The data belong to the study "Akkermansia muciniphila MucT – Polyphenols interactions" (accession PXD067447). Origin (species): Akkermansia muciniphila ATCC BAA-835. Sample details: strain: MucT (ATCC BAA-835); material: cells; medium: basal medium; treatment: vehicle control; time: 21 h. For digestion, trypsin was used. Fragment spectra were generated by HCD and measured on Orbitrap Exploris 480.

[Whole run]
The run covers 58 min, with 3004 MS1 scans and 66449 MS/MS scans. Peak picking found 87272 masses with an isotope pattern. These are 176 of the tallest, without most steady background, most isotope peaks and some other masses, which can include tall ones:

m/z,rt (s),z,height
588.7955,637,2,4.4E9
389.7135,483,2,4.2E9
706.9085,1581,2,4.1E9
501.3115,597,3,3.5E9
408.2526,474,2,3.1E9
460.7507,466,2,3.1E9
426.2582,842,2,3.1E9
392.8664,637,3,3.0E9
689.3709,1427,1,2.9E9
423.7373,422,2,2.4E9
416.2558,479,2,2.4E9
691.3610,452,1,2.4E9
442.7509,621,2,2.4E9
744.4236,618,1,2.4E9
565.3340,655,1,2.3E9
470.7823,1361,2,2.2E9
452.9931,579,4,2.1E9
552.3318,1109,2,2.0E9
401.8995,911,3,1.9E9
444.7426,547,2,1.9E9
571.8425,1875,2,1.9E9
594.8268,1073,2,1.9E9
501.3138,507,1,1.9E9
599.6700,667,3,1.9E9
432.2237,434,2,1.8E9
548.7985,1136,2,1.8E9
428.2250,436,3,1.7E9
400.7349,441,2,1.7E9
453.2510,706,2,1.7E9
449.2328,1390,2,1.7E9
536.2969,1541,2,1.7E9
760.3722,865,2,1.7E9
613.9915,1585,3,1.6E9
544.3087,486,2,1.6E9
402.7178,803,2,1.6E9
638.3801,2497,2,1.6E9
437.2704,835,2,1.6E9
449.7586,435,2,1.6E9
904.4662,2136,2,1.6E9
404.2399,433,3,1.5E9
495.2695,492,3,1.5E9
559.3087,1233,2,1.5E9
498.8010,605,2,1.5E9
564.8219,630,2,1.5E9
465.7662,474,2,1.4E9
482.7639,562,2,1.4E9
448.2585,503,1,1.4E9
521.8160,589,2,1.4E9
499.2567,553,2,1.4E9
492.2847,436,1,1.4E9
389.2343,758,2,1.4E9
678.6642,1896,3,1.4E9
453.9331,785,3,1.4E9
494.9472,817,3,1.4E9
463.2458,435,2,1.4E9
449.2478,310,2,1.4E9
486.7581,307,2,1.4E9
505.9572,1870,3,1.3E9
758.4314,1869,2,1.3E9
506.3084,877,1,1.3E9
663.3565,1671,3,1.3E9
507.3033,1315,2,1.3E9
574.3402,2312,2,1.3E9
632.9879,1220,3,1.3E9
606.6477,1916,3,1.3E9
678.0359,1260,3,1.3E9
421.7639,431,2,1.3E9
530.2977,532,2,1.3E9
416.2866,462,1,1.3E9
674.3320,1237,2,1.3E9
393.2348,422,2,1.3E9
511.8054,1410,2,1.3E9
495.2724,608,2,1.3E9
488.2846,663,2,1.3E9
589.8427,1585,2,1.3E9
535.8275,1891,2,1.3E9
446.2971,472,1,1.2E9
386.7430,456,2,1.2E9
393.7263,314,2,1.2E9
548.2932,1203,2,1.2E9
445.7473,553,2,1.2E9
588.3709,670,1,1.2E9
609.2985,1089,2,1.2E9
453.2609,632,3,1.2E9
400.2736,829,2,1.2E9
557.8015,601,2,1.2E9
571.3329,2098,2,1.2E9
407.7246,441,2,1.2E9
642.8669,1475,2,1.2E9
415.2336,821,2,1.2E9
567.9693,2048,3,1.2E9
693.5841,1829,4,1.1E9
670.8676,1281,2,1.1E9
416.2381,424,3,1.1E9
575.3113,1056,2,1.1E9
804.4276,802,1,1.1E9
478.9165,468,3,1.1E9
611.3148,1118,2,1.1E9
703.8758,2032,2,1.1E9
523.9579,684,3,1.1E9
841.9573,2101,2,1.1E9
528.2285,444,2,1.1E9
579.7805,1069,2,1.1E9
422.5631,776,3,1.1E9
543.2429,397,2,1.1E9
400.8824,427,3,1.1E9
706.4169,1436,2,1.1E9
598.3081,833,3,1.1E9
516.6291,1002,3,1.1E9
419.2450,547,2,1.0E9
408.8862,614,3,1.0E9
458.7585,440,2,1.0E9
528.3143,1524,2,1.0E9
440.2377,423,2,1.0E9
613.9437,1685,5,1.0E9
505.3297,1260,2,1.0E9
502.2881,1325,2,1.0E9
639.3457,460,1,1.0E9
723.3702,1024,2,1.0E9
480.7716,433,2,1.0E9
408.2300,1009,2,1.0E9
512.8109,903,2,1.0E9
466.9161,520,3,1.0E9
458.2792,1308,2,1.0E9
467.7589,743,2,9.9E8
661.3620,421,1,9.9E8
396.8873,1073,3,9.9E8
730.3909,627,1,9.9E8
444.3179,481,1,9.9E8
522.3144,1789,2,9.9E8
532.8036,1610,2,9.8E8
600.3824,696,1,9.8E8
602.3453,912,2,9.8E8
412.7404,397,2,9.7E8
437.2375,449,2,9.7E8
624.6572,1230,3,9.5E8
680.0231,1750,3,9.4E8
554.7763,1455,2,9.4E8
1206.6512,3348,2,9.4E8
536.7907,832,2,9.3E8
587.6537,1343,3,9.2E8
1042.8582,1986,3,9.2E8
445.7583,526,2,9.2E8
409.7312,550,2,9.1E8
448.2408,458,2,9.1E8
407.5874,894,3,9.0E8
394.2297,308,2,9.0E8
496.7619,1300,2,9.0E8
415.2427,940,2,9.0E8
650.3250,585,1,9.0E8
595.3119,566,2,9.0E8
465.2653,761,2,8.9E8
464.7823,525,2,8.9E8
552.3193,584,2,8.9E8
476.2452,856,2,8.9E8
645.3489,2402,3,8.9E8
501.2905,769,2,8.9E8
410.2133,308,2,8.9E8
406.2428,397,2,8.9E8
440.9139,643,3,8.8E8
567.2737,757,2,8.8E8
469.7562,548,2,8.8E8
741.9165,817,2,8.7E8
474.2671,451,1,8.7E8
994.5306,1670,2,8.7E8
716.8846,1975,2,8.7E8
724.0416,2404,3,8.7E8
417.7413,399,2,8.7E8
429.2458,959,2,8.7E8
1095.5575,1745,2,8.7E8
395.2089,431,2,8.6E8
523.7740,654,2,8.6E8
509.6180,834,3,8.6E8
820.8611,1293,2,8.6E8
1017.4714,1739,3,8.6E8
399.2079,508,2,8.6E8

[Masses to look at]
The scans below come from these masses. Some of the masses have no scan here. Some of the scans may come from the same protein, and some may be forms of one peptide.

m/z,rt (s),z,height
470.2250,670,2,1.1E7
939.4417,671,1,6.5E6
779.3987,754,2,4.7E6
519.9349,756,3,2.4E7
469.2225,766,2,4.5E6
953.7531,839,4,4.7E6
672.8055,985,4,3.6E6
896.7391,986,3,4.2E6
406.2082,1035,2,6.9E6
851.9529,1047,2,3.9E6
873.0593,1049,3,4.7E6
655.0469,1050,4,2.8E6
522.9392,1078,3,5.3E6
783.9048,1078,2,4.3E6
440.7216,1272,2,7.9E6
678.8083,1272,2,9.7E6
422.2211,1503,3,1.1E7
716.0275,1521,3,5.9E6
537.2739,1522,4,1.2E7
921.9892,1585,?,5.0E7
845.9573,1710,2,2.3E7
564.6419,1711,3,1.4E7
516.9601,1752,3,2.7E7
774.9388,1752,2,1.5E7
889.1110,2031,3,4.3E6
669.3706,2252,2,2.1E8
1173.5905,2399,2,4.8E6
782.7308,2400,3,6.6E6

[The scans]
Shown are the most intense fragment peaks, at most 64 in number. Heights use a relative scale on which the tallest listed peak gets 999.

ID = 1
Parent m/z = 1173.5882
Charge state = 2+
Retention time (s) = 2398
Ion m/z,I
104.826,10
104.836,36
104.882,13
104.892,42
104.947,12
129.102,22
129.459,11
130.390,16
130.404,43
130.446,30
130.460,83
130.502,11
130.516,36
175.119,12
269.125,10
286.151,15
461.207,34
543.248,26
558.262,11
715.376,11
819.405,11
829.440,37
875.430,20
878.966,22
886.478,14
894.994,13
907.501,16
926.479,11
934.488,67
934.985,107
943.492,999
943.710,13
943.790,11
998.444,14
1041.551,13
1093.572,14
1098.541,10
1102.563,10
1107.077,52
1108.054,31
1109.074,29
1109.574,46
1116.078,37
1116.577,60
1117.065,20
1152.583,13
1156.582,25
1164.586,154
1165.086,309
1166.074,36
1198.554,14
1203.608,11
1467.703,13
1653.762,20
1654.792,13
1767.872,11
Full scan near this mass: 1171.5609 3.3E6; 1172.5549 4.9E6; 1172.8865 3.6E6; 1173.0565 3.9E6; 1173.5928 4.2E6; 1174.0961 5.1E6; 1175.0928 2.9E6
Identified fragments:
- 269.125: b2-NH3
- 286.151: b2
- 461.207: y4
- 543.248: b4
- 715.376: b11++
- 819.405: b6
- 829.440: b13++
- 934.488: b15-H2O++
- 934.985: b15-NH3++
- 943.492: b15++
- 1041.551: b17++
- 1098.541: b18-NH3++
- 1107.077: b18++
- 1109.074: y18++
- 1109.574: y18++ 13C
- 1164.586: prec-H2O++
- 1165.086: prec-NH3++
Peptide call: ERQEYILNNLRVELDPVMD, probability 99%
Protein: DNA topoisomerase (ATP-hydrolyzing) (Amuc_1194, B2URD4)

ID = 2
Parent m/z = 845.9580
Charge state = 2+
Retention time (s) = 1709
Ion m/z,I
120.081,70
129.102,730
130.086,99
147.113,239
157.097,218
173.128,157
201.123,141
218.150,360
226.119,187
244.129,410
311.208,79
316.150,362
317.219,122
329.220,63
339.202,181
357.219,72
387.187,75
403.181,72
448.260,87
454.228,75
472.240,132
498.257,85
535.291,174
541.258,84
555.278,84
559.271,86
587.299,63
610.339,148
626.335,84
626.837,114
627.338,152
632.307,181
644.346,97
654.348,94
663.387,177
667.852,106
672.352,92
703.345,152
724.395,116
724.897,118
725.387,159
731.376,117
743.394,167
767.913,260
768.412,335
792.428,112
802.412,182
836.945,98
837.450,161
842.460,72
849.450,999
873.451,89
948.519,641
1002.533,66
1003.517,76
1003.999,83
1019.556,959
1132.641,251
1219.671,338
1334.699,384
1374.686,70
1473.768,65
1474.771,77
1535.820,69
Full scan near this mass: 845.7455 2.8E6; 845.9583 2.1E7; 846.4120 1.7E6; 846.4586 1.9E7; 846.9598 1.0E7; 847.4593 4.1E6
Identified fragments:
- 129.102: a2
- 130.086: y1-NH3
- 147.113: y1
- 157.097: b2
- 201.123: y2-NH3
- 218.150: y2
- 226.119: b3-H2O
- 244.129: b3
- 316.150: int. SLD
- 317.219: y3
- 339.202: b4-H2O
- 387.187: int. DSLA
- 403.181: int. SLDS
- 448.260: y4
- 454.228: b5-H2O
- 472.240: b5
- 535.291: y5
- 541.258: b6-H2O
- 559.271: b6
- 610.339: y12++
- 654.348: b7-H2O
- 663.387: y6
- 667.852: y13++
- 672.352: b7
- 724.395: y14++
- 724.897: y14++ 13C
- 725.387: b8-H2O
- 743.394: b8
- 767.913: y15++
- 768.412: y15++ 13C
- 792.428: y7
- 836.945: prec-H2O++
- 837.450: prec-NH3++
- 842.460: b9
- 849.450: y8
- 948.519: y9
- 1002.533: y10-NH3
- 1019.556: y10
- 1132.641: y11
- 1219.671: y12
- 1334.699: y13
- 1374.686: b14
- 1473.768: b15
- 1474.771: b15 13C
Peptide call: GVSLDSLAVGEKSMVAK, probability 99%
Protein: Cupin 2 conserved barrel domain protein (Amuc_0833, B2UQD1)

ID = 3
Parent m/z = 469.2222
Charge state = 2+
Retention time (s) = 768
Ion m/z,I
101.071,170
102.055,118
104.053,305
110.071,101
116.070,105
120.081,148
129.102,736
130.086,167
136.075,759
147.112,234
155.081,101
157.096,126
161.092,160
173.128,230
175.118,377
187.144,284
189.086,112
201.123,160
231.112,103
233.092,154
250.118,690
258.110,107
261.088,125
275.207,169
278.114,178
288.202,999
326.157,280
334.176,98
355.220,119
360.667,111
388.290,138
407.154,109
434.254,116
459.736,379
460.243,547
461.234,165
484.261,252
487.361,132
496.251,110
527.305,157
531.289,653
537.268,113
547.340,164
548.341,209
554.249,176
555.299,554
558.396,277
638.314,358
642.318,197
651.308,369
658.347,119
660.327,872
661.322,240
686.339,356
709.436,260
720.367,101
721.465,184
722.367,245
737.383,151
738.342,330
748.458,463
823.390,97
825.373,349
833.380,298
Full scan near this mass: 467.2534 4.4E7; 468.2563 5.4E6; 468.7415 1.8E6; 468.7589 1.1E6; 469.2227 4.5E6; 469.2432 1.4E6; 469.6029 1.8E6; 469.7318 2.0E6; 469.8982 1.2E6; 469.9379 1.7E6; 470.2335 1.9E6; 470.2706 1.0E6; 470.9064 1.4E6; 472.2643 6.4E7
Identified fragments:
- 102.055: Imm-E
- 136.075: Imm-Y
- 175.118: y1
- 250.118: a2
- 258.110: int. EAG
- 261.088: b2-NH3
- 278.114: b2
- 288.202: y2
- 407.154: b3
- 460.243: y4
- 531.289: y5
- 642.318: y6-H2O
- 660.327: y6
- 823.390: y7
Peptide call: NYEAGDIR, probability 99%
Protein: DNA topoisomerase (ATP-hydrolyzing) (Amuc_1194, B2URD4)
Apparently also in the isolation window: ARQQAMYAVIKK/3 at m/z 469.60, with y1 147.112, y2 275.207, y3 388.290, b4 484.261, y4 487.361, b5 555.299, y5 558.396, b6 686.339

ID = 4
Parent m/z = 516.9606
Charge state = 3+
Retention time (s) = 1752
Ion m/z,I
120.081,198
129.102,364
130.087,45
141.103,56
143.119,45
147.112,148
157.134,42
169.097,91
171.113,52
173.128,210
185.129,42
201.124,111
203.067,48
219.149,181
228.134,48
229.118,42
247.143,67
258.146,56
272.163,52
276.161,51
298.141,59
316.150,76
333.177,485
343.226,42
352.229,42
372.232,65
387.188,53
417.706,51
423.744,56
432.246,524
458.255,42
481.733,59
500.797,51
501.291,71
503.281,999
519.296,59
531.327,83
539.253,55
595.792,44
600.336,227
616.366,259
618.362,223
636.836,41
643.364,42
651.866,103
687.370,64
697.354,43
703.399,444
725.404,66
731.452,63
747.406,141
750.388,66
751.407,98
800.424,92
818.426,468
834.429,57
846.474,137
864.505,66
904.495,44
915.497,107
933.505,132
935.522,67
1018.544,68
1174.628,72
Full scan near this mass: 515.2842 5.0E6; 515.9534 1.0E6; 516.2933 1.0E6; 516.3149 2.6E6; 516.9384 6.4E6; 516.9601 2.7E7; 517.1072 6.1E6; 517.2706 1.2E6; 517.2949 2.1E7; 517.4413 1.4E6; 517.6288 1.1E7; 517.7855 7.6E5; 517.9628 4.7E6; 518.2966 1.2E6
Identified fragments:
- 120.081: Imm-F
- 129.102: y1-H2O
- 130.087: y1-NH3
- 143.119: int. AV-CO
- 147.112: y1
- 157.134: int. LA-CO
- 171.113: int. AV
- 173.128: int. SL-CO
- 185.129: int. LA
- 201.124: int. SL
- 203.067: int. DS
- 219.149: a2
- 228.134: int. AVG
- 229.118: int. LD
- 247.143: b2
- 258.146: y2-H2O
- 272.163: int. SLA
- 316.150: y3-NH3
- 333.177: y3
- 387.188: int. DSLA
- 423.744: b8++
- 432.246: y4
- 458.255: b9-H2O++
- 503.281: y5
- 531.327: b5
- 600.336: b12-NH3++
- 616.366: y6
- 618.362: b6
- 643.364: y13-NH3++
- 651.866: y13++
- 703.399: y7
- 725.404: y14++
- 731.452: b7
- 800.424: y8-H2O
- 818.426: y8
- 846.474: b8
- 915.497: b9-H2O
- 933.505: b9
- 1018.544: y10
- 1174.628: y12
Peptide call: VFKGVSLDSLAVGEK, probability 99%
Protein: Cupin 2 conserved barrel domain protein (Amuc_0833, B2UQD1)

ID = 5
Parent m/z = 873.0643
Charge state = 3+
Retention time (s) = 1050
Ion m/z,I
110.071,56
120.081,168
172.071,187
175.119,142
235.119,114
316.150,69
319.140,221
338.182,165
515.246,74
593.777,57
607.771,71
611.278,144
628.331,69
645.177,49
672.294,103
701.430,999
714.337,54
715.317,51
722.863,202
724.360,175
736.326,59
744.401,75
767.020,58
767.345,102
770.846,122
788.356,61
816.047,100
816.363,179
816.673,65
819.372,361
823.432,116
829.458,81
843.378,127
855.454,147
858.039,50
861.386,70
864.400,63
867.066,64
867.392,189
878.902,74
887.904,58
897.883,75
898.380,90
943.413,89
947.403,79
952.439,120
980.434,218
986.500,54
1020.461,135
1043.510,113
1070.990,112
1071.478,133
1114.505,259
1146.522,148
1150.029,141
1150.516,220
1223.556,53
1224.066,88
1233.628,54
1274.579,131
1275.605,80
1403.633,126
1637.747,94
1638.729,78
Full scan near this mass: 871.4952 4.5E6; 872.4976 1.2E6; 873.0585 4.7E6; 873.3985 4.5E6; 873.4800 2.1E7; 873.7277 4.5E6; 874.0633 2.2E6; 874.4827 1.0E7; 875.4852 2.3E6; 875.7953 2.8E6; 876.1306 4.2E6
Identified fragments:
- 110.071: Imm-H
- 120.081: Imm-F
- 172.071: b2
- 175.119: y1
- 235.119: int. HP
- 319.140: b3
- 338.182: y2
- 607.771: b11++
- 611.278: y5
- 672.294: b12++
- 715.317: b7
- 724.360: y6
- 736.326: b13++
- 767.020: y20+++
- 770.846: y13++
- 819.372: y14++
- 823.432: y7
- 843.378: b8
- 867.066: prec-H2O+++
- 867.392: prec-NH3+++
- 878.902: y15-H2O++
- 887.904: y15++
- 897.883: b16++
- 898.380: b16++ 13C
- 943.413: y16-NH3++
- 947.403: b17++
- 952.439: a9
- 980.434: b9
- 986.500: y8
- 1020.461: y17++
- 1043.510: y9
- 1070.990: y18++
- 1114.505: y19++
- 1146.522: y10
- 1150.029: y20++
- 1223.556: y21++
- 1224.066: y21++ 13C
- 1274.579: y11
- 1403.633: y12
- 1637.747: y14
Peptide call: GNFASTHQHPHEQCGYVISGEYR, probability 99%
Protein: Cupin 2 conserved barrel domain protein (Amuc_0833, B2UQD1)

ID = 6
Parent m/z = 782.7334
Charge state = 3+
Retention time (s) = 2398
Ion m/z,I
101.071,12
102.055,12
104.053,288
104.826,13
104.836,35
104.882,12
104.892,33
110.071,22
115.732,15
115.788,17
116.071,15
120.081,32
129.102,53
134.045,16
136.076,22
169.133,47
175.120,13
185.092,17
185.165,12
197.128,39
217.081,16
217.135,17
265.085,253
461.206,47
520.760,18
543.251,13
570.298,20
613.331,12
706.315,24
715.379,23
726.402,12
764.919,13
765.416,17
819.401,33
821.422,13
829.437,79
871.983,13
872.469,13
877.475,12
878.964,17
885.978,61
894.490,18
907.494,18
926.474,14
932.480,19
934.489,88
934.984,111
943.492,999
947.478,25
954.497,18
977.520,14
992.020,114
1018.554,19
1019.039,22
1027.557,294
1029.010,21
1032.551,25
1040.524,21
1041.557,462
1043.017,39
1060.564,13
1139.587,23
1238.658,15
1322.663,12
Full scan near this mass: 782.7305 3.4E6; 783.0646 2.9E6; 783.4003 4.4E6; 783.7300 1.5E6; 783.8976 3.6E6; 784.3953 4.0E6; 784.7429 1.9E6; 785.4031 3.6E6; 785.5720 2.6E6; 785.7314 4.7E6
Same neutral mass as scan 1, at another charge and at about the same time. The peaks in common include that scan's b4, b6, b11++, b13++, b15++, b17++ and y4.
Identified fragments:
- 101.071: Imm-Q
- 102.055: a1
- 104.053: Imm-M
- 134.045: y1
- 136.076: Imm-Y
- 169.133: int. PV-CO
- 197.128: int. PV
- 265.085: y2
- 461.206: y4
- 543.251: b4
- 706.315: b5
- 715.379: b11++
- 764.919: b12++
- 765.416: b12++ 13C
- 819.401: b6
- 829.437: b13++
- 885.978: b14++
- 932.480: b7
- 934.489: b15-H2O++
- 934.984: b15-NH3++
- 943.492: b15++
- 992.020: b16++
- 1032.551: b17-H2O++
- 1041.557: b17++
Peptide call: ERQEYILNNLRVELDPVMD, probability 99%
Protein: DNA topoisomerase (ATP-hydrolyzing) (Amuc_1194, B2URD4)

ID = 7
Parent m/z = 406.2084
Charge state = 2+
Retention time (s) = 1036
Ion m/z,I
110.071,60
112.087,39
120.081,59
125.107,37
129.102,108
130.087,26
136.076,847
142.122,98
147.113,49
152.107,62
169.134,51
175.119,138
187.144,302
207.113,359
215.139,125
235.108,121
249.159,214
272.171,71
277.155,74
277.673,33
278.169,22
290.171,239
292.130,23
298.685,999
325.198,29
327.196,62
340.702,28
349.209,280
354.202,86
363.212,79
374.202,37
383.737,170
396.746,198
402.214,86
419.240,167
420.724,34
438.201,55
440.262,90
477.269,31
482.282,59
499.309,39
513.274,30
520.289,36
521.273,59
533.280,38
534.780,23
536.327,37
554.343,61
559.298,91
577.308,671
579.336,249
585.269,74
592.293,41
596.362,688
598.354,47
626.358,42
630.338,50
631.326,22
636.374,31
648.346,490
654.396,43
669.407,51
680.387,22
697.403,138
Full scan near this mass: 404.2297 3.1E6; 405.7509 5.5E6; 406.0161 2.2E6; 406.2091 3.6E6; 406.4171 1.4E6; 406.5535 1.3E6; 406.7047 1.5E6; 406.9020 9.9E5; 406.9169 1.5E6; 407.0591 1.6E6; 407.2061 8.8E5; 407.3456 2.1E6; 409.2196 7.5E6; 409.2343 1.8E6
Identified fragments:
- 112.087: Imm-R-NH3
- 120.081: Imm-F
- 136.076: Imm-Y
- 175.119: y1
- 207.113: a2
- 235.108: b2
- 292.130: b3
- 402.214: y3-NH3
- 419.240: y3
- 520.289: y4
- 559.298: y5-H2O
- 577.308: y5
- 630.338: y6-H2O
- 631.326: y6-NH3
- 648.346: y6
Peptide call: YAGTPFR, probability 99%
Protein: Mg chelatase, subunit ChlI (Amuc_0788, B2UQ87)

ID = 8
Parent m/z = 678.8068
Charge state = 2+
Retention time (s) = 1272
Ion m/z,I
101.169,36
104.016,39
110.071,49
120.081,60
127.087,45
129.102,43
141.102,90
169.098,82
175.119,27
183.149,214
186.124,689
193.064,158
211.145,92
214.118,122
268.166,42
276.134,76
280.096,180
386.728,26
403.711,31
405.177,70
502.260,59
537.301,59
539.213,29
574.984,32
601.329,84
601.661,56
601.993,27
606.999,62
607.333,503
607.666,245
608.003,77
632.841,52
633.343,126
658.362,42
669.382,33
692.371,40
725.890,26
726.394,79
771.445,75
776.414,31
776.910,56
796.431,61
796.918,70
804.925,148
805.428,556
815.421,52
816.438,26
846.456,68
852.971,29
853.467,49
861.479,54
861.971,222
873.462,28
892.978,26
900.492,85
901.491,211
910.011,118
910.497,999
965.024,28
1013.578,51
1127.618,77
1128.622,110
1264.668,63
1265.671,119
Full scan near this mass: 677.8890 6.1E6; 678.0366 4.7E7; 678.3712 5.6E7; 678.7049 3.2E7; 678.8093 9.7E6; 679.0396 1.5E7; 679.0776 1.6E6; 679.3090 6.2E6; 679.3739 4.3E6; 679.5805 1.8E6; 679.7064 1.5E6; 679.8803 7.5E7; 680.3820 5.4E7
Identified fragments:
- 129.102: y1-H2O
- 537.301: y4
Peptide call: M[Oxidation]CRYYSYLNK, probability 40%; else none of these, probability 60%
Protein: DNA topoisomerase (ATP-hydrolyzing) (Amuc_1194, B2URD4), if the peptide is right
Apparently also in the isolation window: NVPLGTSVHNIEIRPGSGGK/3 at m/z 678.04, with b2 214.118, y6 502.260, y7 658.362, y8 771.445, y9 900.492, y10 1013.578, y11 1127.618, y12 1264.668

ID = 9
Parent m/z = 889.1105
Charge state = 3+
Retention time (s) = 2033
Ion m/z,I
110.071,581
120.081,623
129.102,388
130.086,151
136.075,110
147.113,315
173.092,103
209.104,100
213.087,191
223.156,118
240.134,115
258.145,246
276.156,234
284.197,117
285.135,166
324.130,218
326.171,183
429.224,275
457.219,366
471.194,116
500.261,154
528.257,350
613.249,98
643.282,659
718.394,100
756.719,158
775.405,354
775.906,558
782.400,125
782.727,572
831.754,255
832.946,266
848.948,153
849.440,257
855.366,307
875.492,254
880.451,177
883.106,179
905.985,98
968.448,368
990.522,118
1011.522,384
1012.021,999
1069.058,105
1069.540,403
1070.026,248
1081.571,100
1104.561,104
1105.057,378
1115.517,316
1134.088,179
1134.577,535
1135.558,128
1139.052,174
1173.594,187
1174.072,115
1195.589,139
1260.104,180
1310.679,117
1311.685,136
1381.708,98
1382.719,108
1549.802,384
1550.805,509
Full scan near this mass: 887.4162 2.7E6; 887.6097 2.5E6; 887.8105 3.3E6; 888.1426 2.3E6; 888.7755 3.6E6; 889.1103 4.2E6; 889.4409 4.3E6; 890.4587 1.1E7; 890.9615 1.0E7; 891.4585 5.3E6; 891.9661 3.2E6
Identified fragments:
- 110.071: Imm-H
- 120.081: Imm-F
- 129.102: y1-H2O
- 130.086: y1-NH3
- 136.075: Imm-Y
- 147.113: y1
- 173.092: b2
- 209.104: int. HA
- 213.087: int. DP
- 240.134: int. PAA
- 258.145: y2-H2O
- 276.156: y2
- 285.135: int. FH
- 324.130: int. HAD
- 326.171: int. PDI
- 429.224: a4
- 457.219: b4
- 500.261: a5
- 528.257: b5
- 643.282: b6
- 775.405: y13++
- 775.906: y13++ 13C
- 848.948: y14++
- 855.366: b8
- 883.106: prec-NH3+++
- 968.448: b9
- 1011.522: y17++
- 1012.021: y17++ 13C
- 1081.571: y8
- 1104.561: y19++
- 1105.057: y19++ 13C
- 1115.517: b10
- 1310.679: y10
- 1311.685: y10 13C
- 1381.708: y11
- 1382.719: y11 13C
- 1549.802: y13
- 1550.805: y13 13C
Peptide call: TAFHADPDIFPAATQFRPEYIEK via the M+1 peak, probability 98%
Protein: DNA topoisomerase (ATP-hydrolyzing) (Amuc_1194, B2URD4)

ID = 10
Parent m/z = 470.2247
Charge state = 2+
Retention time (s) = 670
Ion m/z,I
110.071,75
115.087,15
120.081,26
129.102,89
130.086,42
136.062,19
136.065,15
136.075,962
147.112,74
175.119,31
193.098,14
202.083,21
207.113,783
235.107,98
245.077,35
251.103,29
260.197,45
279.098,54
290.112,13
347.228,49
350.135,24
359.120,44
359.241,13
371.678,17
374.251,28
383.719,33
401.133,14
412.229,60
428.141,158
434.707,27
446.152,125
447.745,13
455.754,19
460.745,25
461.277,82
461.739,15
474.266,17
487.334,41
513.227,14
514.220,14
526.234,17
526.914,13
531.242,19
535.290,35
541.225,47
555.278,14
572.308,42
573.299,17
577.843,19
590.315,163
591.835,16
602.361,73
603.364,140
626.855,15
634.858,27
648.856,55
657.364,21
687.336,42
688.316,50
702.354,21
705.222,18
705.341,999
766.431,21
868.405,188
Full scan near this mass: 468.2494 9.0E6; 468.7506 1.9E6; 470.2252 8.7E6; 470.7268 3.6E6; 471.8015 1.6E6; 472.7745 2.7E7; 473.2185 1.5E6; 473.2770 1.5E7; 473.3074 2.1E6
Identified fragments:
- 129.102: y1-H2O
- 130.086: y1-NH3
- 136.075: Imm-Y
- 147.112: y1
- 202.083: int. NS
- 207.113: a2
- 235.107: b2
- 245.077: int. DE
- 251.103: int. YD-CO
- 260.197: y2
- 279.098: int. YD
- 347.228: y3
- 350.135: b3
- 359.120: int. DEN
- 434.707: y7++
- 446.152: int. DENS
- 461.277: y4
- 572.308: y5-H2O
- 590.315: y5
- 687.336: y6-H2O
- 688.316: y6-NH3
- 705.341: y6
- 868.405: y7
Peptide call: AYDENSIK, probability 99%
Protein: DNA topoisomerase (ATP-hydrolyzing) (Amuc_1194, B2URD4)

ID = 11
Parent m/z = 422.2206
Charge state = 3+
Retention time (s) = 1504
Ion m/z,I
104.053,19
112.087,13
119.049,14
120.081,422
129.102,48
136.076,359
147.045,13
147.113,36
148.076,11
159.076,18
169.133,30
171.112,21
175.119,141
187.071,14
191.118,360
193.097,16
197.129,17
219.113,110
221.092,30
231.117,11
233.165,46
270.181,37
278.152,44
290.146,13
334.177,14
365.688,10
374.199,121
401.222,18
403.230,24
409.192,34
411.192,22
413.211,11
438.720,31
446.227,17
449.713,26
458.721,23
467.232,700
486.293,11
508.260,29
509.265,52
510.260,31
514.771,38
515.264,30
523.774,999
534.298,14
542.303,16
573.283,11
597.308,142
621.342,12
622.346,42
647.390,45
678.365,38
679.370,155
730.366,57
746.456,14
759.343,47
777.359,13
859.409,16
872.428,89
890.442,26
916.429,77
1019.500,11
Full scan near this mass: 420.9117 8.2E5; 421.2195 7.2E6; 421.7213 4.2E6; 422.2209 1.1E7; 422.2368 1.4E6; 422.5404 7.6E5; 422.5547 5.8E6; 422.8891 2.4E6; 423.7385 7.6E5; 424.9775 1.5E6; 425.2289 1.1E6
Identified fragments:
- 104.053: Imm-M
- 112.087: Imm-R-NH3
- 120.081: Imm-F
- 159.076: int. GE-CO
- 171.112: int. IG
- 175.119: y1
- 187.071: int. GE
- 191.118: a2
- 219.113: b2
- 290.146: y2
- 365.688: y6-NH3++
- 374.199: y6++
- 403.230: y3
- 438.720: y7++
- 458.721: y8-NH3++
- 467.232: y8++
- 514.771: y9-H2O++
- 515.264: y9-NH3++
- 523.774: y9++
- 542.303: y4-NH3
- 597.308: y10++
- 730.366: y6-NH3
- 859.409: y7-NH3
- 916.429: y8-NH3
Peptide call: AFIGEGMRLDR, probability 99%
Protein: DNA topoisomerase (ATP-hydrolyzing) (Amuc_1194, B2URD4)
Apparently also in the isolation window: YGIVMMK/2 at m/z 421.22, with y1 147.113, b2 221.092, y2 278.152, b3 334.177, y3 409.192, y4 508.260, y5 621.342, y6 678.365

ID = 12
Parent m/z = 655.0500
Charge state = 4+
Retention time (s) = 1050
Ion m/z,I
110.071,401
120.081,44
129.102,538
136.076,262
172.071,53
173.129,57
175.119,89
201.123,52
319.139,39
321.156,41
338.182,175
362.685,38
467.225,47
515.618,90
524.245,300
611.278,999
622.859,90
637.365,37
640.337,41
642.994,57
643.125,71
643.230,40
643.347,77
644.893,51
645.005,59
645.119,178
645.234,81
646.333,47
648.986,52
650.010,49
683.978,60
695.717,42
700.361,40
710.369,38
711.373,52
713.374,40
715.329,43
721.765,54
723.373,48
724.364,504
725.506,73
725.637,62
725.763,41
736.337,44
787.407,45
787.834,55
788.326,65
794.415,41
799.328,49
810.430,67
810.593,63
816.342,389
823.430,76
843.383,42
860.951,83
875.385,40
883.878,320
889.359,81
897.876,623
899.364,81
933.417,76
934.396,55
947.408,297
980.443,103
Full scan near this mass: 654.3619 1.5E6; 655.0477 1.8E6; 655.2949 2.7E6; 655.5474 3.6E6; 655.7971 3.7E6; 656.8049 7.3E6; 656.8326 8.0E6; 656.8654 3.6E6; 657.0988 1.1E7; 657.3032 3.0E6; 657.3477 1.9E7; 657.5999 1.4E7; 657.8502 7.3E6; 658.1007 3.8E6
The same neutral mass as scan 5, in a different charge state and at about the same time. The peaks in common include that scan's b13++, b16++, b17++, y1, y2, y5, y6 and y7.
Identified fragments:
- 110.071: Imm-H
- 120.081: Imm-F
- 136.076: Imm-Y
- 172.071: b2
- 173.129: int. IS-CO
- 175.119: y1
- 201.123: int. IS
- 319.139: b3
- 321.156: y2-NH3
- 338.182: y2
- 362.685: y6++
- 467.225: y3
- 524.245: y4
- 611.278: y5
- 724.364: y6
- 736.337: b13++
- 787.834: b14++
- 816.342: b15++
- 823.430: y7
- 843.383: b8
- 889.359: b16-NH3++
- 897.876: b16++
- 947.408: b17++
- 980.443: b9
Peptide call: GNFASTHQHPHEQCGYVISGEYR, probability 99%
Protein: Cupin 2 conserved barrel domain protein (Amuc_0833, B2UQD1)

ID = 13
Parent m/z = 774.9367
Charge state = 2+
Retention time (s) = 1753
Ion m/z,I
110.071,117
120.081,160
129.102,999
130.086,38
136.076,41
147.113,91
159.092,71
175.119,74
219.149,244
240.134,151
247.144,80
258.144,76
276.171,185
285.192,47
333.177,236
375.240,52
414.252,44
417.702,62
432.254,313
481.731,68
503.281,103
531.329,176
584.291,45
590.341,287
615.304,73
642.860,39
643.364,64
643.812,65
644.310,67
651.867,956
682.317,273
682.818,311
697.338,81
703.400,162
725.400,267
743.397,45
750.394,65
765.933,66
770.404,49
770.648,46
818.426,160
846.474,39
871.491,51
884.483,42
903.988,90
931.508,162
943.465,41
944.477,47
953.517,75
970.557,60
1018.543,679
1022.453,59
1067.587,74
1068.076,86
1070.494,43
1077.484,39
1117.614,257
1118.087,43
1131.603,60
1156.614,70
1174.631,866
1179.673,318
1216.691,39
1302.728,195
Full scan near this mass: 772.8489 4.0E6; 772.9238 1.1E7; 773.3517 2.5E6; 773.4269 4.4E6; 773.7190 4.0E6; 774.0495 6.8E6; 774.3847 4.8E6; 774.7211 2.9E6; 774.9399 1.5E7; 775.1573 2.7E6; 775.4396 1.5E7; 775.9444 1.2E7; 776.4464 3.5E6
The same neutral mass as scan 4, at another charge and at about the same time. The peaks in common include that scan's y3, y5, y7, y8, y10, y12, y13++ and y14++.
Identified fragments:
- 120.081: Imm-F
- 129.102: y1-H2O
- 130.086: y1-NH3
- 147.113: y1
- 219.149: a2
- 247.144: b2
- 258.144: y2-H2O
- 276.171: int. FK
- 285.192: int. KGV
- 333.177: y3
- 375.240: b3
- 414.252: b4-H2O
- 503.281: y5
- 531.329: b5
- 642.860: y13-H2O++
- 651.867: y13++
- 703.400: y7
- 725.400: y14++
- 765.933: prec-H2O++
- 818.426: y8
- 846.474: b8
- 931.508: y9
- 1018.543: y10
- 1117.614: b11
- 1156.614: y12-H2O
- 1174.631: y12
- 1216.691: b12
- 1302.728: y13
Peptide call: VFKGVSLDSLAVGEK, probability 99%
Protein: Cupin 2 conserved barrel domain protein (Amuc_0833, B2UQD1)

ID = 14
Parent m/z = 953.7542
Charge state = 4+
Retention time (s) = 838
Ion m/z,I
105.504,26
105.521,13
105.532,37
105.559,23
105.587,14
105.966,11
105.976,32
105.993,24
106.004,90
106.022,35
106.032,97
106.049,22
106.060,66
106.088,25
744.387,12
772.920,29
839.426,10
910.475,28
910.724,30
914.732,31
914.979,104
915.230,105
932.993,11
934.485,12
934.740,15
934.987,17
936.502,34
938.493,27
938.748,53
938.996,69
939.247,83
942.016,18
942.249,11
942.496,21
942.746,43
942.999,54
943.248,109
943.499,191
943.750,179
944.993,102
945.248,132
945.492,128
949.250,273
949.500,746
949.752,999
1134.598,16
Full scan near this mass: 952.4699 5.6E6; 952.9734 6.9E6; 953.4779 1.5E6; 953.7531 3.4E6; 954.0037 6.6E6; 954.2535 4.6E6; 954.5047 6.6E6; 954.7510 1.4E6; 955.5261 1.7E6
Identified fragments: none
Peptide call: unassigned

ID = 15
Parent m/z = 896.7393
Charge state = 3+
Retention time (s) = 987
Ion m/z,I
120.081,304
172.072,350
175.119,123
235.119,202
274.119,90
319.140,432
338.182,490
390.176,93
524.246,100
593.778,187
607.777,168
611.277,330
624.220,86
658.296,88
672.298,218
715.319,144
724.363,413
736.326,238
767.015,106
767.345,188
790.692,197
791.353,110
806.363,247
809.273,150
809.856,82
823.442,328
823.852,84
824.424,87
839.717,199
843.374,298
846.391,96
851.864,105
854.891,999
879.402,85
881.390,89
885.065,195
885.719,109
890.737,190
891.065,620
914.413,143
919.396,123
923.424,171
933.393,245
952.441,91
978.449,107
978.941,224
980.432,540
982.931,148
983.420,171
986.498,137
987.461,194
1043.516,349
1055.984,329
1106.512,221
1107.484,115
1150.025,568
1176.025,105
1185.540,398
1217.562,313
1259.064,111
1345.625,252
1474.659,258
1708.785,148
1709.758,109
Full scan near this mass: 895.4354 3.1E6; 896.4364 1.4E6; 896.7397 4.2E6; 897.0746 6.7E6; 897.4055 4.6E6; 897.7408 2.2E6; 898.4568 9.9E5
Relative to scan 5, the neutral mass is about 71.03 Da heavier. The peaks in common include scan 5's b13++, y1, y2, y5, y6, y7, y8 and y9. Shifted by that mass, divided by the ion's charge: that scan's b16++ to 933.393, b17++ to 982.931, y10 to 1217.562, y11 to 1345.625, y12 to 1474.659.
Identified fragments:
- 120.081: Imm-F
- 172.072: b2
- 175.119: y1
- 235.119: int. HP
- 319.140: b3
- 338.182: y2
- 390.176: b4
- 524.246: y4
- 607.777: b11++
- 611.277: y5
- 672.298: b12++
- 715.319: b7
- 724.363: y6
- 736.326: b13++
- 790.692: y20+++
- 806.363: y13++
- 823.442: y7
- 839.717: y21+++
- 843.374: b8
- 846.391: y14-NH3++
- 851.864: b15++
- 854.891: y14++
- 890.737: prec-H2O+++
- 891.065: prec-NH3+++
- 914.413: y15-H2O++
- 923.424: y15++
- 933.393: b16++
- 952.441: a9
- 978.449: y16-H2O++
- 978.941: y16-NH3++
- 980.432: b9
- 982.931: b17++
- 986.498: y8
- 987.461: y16++
- 1043.516: y9
- 1055.984: y17++
- 1106.512: y18++
- 1150.025: y19++
- 1176.025: b21++
- 1185.540: y20++
- 1217.562: y10
- 1259.064: y21++
- 1345.625: y11
- 1474.659: y12
- 1708.785: y14
Peptide call: GNFASTHQHPHEQC[Propionamide]GYVISGEYR, probability 90%
Protein: Cupin 2 conserved barrel domain protein (Amuc_0833, B2UQD1)

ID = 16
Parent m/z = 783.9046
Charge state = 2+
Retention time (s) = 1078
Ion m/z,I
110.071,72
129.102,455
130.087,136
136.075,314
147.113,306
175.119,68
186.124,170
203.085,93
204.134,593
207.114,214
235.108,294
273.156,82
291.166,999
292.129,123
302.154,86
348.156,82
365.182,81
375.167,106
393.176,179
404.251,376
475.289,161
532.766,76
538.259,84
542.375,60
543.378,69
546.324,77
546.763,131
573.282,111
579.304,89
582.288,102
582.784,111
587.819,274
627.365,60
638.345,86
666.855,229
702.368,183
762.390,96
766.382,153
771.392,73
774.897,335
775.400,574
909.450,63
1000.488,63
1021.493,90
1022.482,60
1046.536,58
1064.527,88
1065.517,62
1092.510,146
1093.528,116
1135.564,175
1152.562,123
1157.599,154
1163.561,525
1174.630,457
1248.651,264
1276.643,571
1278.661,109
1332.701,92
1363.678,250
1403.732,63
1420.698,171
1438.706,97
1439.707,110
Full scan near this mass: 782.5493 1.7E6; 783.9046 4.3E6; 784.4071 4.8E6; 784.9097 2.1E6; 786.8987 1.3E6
Relative to scan 7, the neutral mass is about 755.39 Da heavier. The peaks in common include that scan's b2 and b3. Moved by the same mass: that scan's y3 to 1174.630 (y11 here), y5 to 1332.701 (y13 here), y6 to 1403.732 (y14 here).
Identified fragments:
- 129.102: y1-H2O
- 130.087: y1-NH3
- 136.075: Imm-Y
- 147.113: y1
- 186.124: y2-H2O
- 204.134: y2
- 207.114: a2
- 235.108: b2
- 273.156: y3-H2O
- 291.166: y3
- 292.129: b3
- 365.182: a4
- 375.167: b4-H2O
- 393.176: b4
- 404.251: y4
- 475.289: y5
- 546.324: y6
- 546.763: b10++
- 573.282: b11-H2O++
- 579.304: y11-NH3++
- 582.288: b11++
- 582.784: b11++ 13C
- 587.819: y11++
- 638.345: y12++
- 666.855: y13++
- 702.368: y14++
- 774.897: prec-H2O++
- 775.400: prec-H2O++ 13C
- 1021.493: b9
- 1064.527: a10
- 1092.510: b10
- 1135.564: a11
- 1157.599: y11-NH3
- 1163.561: b11
- 1174.630: y11
- 1248.651: a12
- 1276.643: b12
- 1332.701: y13
- 1363.678: b13
- 1403.732: y14
- 1420.698: b14
Peptide call: YAGTPFRNNAALSGK, probability 99%
Protein: Mg chelatase, subunit ChlI (Amuc_0788, B2UQ87)

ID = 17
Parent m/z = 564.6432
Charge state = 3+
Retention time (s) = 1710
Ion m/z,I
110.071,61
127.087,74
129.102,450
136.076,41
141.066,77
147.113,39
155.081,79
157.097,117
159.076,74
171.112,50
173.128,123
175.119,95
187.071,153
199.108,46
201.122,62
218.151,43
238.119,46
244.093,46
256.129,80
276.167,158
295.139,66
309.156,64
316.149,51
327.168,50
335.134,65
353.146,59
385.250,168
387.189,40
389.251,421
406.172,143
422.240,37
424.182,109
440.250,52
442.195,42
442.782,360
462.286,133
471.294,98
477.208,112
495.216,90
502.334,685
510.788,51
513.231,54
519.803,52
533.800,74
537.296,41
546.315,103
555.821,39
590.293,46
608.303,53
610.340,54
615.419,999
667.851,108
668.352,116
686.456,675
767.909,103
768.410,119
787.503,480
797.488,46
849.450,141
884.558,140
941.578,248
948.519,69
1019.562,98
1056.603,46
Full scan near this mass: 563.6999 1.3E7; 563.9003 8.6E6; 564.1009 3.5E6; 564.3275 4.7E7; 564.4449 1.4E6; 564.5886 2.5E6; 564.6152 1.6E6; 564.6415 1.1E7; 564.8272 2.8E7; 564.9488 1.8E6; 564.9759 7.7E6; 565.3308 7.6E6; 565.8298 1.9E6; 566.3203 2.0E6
Identified fragments:
- 129.102: a2
- 147.113: y1
- 157.097: b2
- 201.122: y2-NH3
- 218.151: y2
- 610.340: y12++
- 667.851: y13++
- 668.352: y13++ 13C
- 767.909: y15++
- 768.410: y15++ 13C
- 849.450: y8
- 948.519: y9
- 1019.562: y10
Peptide call: GVSLDSLAVGEKSMVAK via the M+1 peak, probability 90%
Protein: Cupin 2 conserved barrel domain protein (Amuc_0833, B2UQD1)

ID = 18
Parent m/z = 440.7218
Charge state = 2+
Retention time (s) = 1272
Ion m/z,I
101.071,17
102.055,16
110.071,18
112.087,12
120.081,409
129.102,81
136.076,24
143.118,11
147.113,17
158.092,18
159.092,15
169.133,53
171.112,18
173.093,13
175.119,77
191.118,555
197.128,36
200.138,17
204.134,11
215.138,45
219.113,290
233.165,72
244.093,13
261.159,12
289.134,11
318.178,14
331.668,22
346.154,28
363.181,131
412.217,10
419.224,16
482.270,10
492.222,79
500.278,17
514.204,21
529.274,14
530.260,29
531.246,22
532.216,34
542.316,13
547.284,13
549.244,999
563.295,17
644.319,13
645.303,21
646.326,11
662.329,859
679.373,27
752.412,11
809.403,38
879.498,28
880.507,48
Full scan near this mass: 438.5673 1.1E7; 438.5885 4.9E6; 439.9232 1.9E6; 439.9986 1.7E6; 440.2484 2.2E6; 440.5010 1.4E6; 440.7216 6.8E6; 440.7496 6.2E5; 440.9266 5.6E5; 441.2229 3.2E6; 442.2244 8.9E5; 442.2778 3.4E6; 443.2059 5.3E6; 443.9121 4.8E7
Compared with scan 11, the neutral mass is about 384.21 Da lighter. The peaks in common include scan 11's b2 and y1. Moved by the same mass, divided by the ion's charge: scan 11's y9++ to 331.668 (y6++ here).
Identified fragments:
- 102.055: Imm-E
- 112.087: Imm-R-NH3
- 120.081: Imm-F
- 143.118: int. IG-CO
- 158.092: y1-NH3
- 171.112: int. IG
- 175.119: y1
- 191.118: a2
- 219.113: b2
- 233.165: int. FI-CO
- 244.093: int. GEG
- 261.159: int. FI
- 289.134: y2-NH3
- 331.668: y6++
- 346.154: y3-NH3
- 363.181: y3
- 492.222: y4
- 532.216: y5-NH3
- 549.244: y5
- 644.319: y6-H2O
- 645.303: y6-NH3
- 662.329: y6
- 809.403: y7
Peptide call: AFIGEGMR, probability 99%
Protein: DNA topoisomerase (ATP-hydrolyzing) (Amuc_1194, B2URD4)

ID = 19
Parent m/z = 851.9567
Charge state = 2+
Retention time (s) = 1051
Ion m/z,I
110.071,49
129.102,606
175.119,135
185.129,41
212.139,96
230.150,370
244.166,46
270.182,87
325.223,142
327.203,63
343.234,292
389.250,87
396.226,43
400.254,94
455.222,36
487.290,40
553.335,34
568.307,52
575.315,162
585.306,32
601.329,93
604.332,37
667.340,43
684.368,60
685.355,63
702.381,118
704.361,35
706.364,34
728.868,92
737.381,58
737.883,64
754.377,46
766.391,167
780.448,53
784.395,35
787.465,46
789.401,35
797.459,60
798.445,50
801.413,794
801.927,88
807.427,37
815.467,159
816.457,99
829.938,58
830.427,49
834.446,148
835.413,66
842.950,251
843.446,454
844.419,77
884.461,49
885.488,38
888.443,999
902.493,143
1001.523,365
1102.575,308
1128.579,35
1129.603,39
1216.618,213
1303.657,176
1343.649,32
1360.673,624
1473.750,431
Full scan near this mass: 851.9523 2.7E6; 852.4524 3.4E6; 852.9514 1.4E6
Identified fragments:
- 175.119: y1
- 212.139: b2-H2O
- 230.150: b2
- 325.223: b3-H2O
- 343.234: b3
- 389.250: y3
- 400.254: b4
- 487.290: b5
- 575.315: y5
- 601.329: b6
- 684.368: b7-H2O
- 685.355: b7-NH3
- 702.381: b7
- 704.361: y6
- 728.868: y14-NH3++
- 737.381: y14++
- 737.883: y14++ 13C
- 784.395: y7-NH3
- 787.465: a8
- 797.459: b8-H2O
- 798.445: b8-NH3
- 801.413: y7
- 815.467: b8
- 842.950: prec-H2O++
- 843.446: prec-NH3++
- 888.443: y8
- 902.493: b9
- 1001.523: y9
- 1102.575: y10
- 1128.579: b11
- 1216.618: y11
- 1303.657: y12
- 1343.649: y13-NH3
- 1360.673: y13
- 1473.750: y14
Peptide call: TKLGSNTISPEGETIR, probability 99%
Protein: DNA topoisomerase (ATP-hydrolyzing) (Amuc_1194, B2URD4)

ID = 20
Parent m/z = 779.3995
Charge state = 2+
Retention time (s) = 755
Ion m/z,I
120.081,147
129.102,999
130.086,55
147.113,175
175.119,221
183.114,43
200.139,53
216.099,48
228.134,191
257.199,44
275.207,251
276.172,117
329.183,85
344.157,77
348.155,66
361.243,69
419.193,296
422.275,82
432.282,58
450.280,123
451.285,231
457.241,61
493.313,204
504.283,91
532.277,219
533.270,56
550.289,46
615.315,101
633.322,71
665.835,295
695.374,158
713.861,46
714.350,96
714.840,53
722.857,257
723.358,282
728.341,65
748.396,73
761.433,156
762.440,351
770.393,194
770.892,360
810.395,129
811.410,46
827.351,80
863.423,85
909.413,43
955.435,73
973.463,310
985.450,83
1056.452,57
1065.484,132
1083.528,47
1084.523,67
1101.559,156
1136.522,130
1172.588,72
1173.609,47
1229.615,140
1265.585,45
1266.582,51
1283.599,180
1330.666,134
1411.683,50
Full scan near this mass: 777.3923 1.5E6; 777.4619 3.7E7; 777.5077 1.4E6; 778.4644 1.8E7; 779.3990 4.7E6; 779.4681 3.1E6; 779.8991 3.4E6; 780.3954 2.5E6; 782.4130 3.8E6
Identified fragments:
- 120.081: Imm-F
- 129.102: y1-H2O
- 130.086: y1-NH3
- 147.113: y1
- 200.139: a2
- 216.099: int. NT
- 228.134: b2
- 257.199: y2-H2O
- 275.207: y2
- 276.172: int. FK
- 329.183: b3
- 344.157: int. NTGA
- 422.275: y3
- 457.241: b5
- 493.313: y4
- 615.315: y11++
- 665.835: y12++
- 695.374: y6
- 714.350: y13-NH3++
- 722.857: y13++
- 723.358: y13++ 13C
- 748.396: b7
- 770.393: prec-H2O++
- 770.892: prec-NH3++
- 810.395: y7
- 863.423: b8
- 973.463: y8
- 1065.484: b10
- 1084.523: y9-NH3
- 1101.559: y9
- 1136.522: b11
- 1172.588: y10
- 1229.615: y11
- 1265.585: b12-H2O
- 1266.582: b12-H2O 13C
- 1283.599: b12
- 1330.666: y12
- 1411.683: b13
Peptide call: INTGAKYDSDAFKK, probability 99%
Protein: DNA topoisomerase (ATP-hydrolyzing) (Amuc_1194, B2URD4)

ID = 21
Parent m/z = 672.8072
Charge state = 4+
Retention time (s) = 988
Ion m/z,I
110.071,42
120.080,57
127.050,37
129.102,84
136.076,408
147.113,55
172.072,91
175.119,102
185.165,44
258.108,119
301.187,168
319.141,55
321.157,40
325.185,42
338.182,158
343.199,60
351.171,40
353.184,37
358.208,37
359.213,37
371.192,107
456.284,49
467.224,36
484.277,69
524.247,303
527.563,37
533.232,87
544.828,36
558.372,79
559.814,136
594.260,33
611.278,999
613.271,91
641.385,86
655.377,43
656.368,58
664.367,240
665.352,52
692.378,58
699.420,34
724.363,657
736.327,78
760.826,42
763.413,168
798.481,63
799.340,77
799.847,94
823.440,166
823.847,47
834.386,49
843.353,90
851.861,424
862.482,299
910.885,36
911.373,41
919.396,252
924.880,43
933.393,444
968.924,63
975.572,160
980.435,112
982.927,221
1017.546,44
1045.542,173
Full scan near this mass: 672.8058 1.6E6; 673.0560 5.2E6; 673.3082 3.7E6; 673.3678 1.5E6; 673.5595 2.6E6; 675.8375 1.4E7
The same neutral mass as scan 15, at another charge and at about the same time. The peaks in common include scan 15's b15++, b16++, b17++, y1, y2, y4, y5 and y6.
Identified fragments:
- 110.071: Imm-H
- 120.080: Imm-F
- 136.076: Imm-Y
- 172.072: b2
- 175.119: y1
- 258.108: int. EQ
- 319.141: b3
- 321.157: y2-NH3
- 338.182: y2
- 467.224: y3
- 524.247: y4
- 611.278: y5
- 724.363: y6
- 736.327: b13++
- 843.353: b15-NH3++
- 851.861: b15++
- 924.880: b16-NH3++
- 933.393: b16++
- 980.435: b9
- 982.927: b17++
Peptide call: GNFASTHQHPHEQC[Propionamide]GYVISGEYR, probability 70%; else none of these, probability 30%
Protein: Cupin 2 conserved barrel domain protein (Amuc_0833, B2UQD1), if the peptide is right

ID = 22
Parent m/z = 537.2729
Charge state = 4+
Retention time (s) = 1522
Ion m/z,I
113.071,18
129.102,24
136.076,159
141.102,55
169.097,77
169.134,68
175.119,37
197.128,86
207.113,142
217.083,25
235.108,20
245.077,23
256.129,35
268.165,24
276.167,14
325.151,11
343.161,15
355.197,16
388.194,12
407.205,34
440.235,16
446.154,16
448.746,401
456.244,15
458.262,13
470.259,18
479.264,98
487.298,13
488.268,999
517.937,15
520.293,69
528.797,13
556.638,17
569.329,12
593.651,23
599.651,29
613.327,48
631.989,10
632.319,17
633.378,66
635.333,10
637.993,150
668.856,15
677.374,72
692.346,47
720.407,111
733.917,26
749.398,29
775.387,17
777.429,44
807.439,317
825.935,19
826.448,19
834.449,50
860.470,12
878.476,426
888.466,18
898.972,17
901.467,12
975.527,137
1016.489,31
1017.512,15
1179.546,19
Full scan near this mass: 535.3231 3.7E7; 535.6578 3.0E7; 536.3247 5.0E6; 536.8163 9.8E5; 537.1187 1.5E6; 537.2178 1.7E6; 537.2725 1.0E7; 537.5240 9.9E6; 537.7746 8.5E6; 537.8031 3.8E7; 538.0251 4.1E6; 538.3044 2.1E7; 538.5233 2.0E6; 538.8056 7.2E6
Identified fragments:
- 136.076: Imm-Y
- 175.119: y1
- 207.113: a2
- 235.108: b2
- 440.235: y6-NH3++
- 446.154: int. DENS
- 448.746: y6++
- 458.262: int. KTLD
- 556.638: y13+++
- 599.651: y14+++
- 613.327: y9++
- 637.993: y15+++
- 668.856: y10-NH3++
- 677.374: y10++
- 692.346: y16+++
- 733.917: y11++
- 777.429: y12++
- 825.935: y13-NH3++
- 834.449: y13++
- 878.476: y6-H2O
- 898.972: y14++
Peptide call: AYDENSIKTLDWREHIR, probability 99%
Protein: DNA topoisomerase (ATP-hydrolyzing) (Amuc_1194, B2URD4)
Apparently also in the isolation window: VPASSLLMTR/2 at m/z 537.80, with b2 197.128, b3 268.165, y2 276.167, b4 355.197, y3 407.205, y4 520.293, y5 633.378, y6 720.407, y7 807.439, y9 975.527

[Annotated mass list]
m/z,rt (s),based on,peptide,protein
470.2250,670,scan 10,AYDENSIK,DNA topoisomerase (ATP-hydrolyzing) (B2URD4)
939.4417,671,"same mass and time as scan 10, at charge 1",AYDENSIK,DNA topoisomerase (ATP-hydrolyzing) (B2URD4)
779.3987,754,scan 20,INTGAKYDSDAFKK,DNA topoisomerase (ATP-hydrolyzing) (B2URD4)
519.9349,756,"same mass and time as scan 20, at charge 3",INTGAKYDSDAFKK,DNA topoisomerase (ATP-hydrolyzing) (B2URD4)
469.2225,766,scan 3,NYEAGDIR,DNA topoisomerase (ATP-hydrolyzing) (B2URD4)
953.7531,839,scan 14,unknown,-
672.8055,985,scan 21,GNFASTHQHPHEQC[Propionamide]GYVISGEYR (uncertain),"Cupin 2 conserved barrel domain protein (B2UQD1), if the peptide is right"
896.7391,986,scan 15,GNFASTHQHPHEQC[Propionamide]GYVISGEYR,Cupin 2 conserved barrel domain protein (B2UQD1)
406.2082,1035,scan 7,YAGTPFR,"Mg chelatase, subunit ChlI (B2UQ87)"
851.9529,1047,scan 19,TKLGSNTISPEGETIR,DNA topoisomerase (ATP-hydrolyzing) (B2URD4)
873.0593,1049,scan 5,GNFASTHQHPHEQCGYVISGEYR,Cupin 2 conserved barrel domain protein (B2UQD1)
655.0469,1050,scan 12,GNFASTHQHPHEQCGYVISGEYR,Cupin 2 conserved barrel domain protein (B2UQD1)
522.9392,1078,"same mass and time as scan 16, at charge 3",YAGTPFRNNAALSGK,"Mg chelatase, subunit ChlI (B2UQ87)"
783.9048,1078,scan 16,YAGTPFRNNAALSGK,"Mg chelatase, subunit ChlI (B2UQ87)"
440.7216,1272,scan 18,AFIGEGMR,DNA topoisomerase (ATP-hydrolyzing) (B2URD4)
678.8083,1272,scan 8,M[Oxidation]CRYYSYLNK (only a guess),"DNA topoisomerase (ATP-hydrolyzing) (B2URD4), if the peptide is right"
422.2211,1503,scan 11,AFIGEGMRLDR,DNA topoisomerase (ATP-hydrolyzing) (B2URD4)
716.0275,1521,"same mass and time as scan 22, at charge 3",AYDENSIKTLDWREHIR,DNA topoisomerase (ATP-hydrolyzing) (B2URD4)
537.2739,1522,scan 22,AYDENSIKTLDWREHIR,DNA topoisomerase (ATP-hydrolyzing) (B2URD4)
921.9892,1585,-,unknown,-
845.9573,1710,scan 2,GVSLDSLAVGEKSMVAK,Cupin 2 conserved barrel domain protein (B2UQD1)
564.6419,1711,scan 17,GVSLDSLAVGEKSMVAK via the M+1 peak,Cupin 2 conserved barrel domain protein (B2UQD1)
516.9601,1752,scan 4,VFKGVSLDSLAVGEK,Cupin 2 conserved barrel domain protein (B2UQD1)
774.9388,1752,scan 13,VFKGVSLDSLAVGEK,Cupin 2 conserved barrel domain protein (B2UQD1)
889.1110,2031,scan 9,TAFHADPDIFPAATQFRPEYIEK via the M+1 peak,DNA topoisomerase (ATP-hydrolyzing) (B2URD4)
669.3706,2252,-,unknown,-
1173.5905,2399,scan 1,ERQEYILNNLRVELDPVMD,DNA topoisomerase (ATP-hydrolyzing) (B2URD4)
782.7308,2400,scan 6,ERQEYILNNLRVELDPVMD,DNA topoisomerase (ATP-hydrolyzing) (B2URD4)

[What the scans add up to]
- Scans 1, 3, 6, 9, 10, 11, 18, 19, 20 and 22: 9 peptides of DNA topoisomerase (ATP-hydrolyzing) (Amuc_1194, B2URD4). These scans cover residues 2-18, 92-105, 162-184, 283-290, 312-327, 562-572 and 595-613 of its 613 residues. Scan 8 may belong here too.
- Scans 2, 4, 5, 12, 13, 15 and 17: 3 peptides of Cupin 2 conserved barrel domain protein (Amuc_0833, B2UQD1). These scans cover residues 20-39 and 45-67 of its 117 residues. Scan 21 may belong here too.
- Scans 7 and 16: 2 peptides of Mg chelatase, subunit ChlI (Amuc_0788, B2UQ87). These scans cover residues 428-442 of its 511 residues.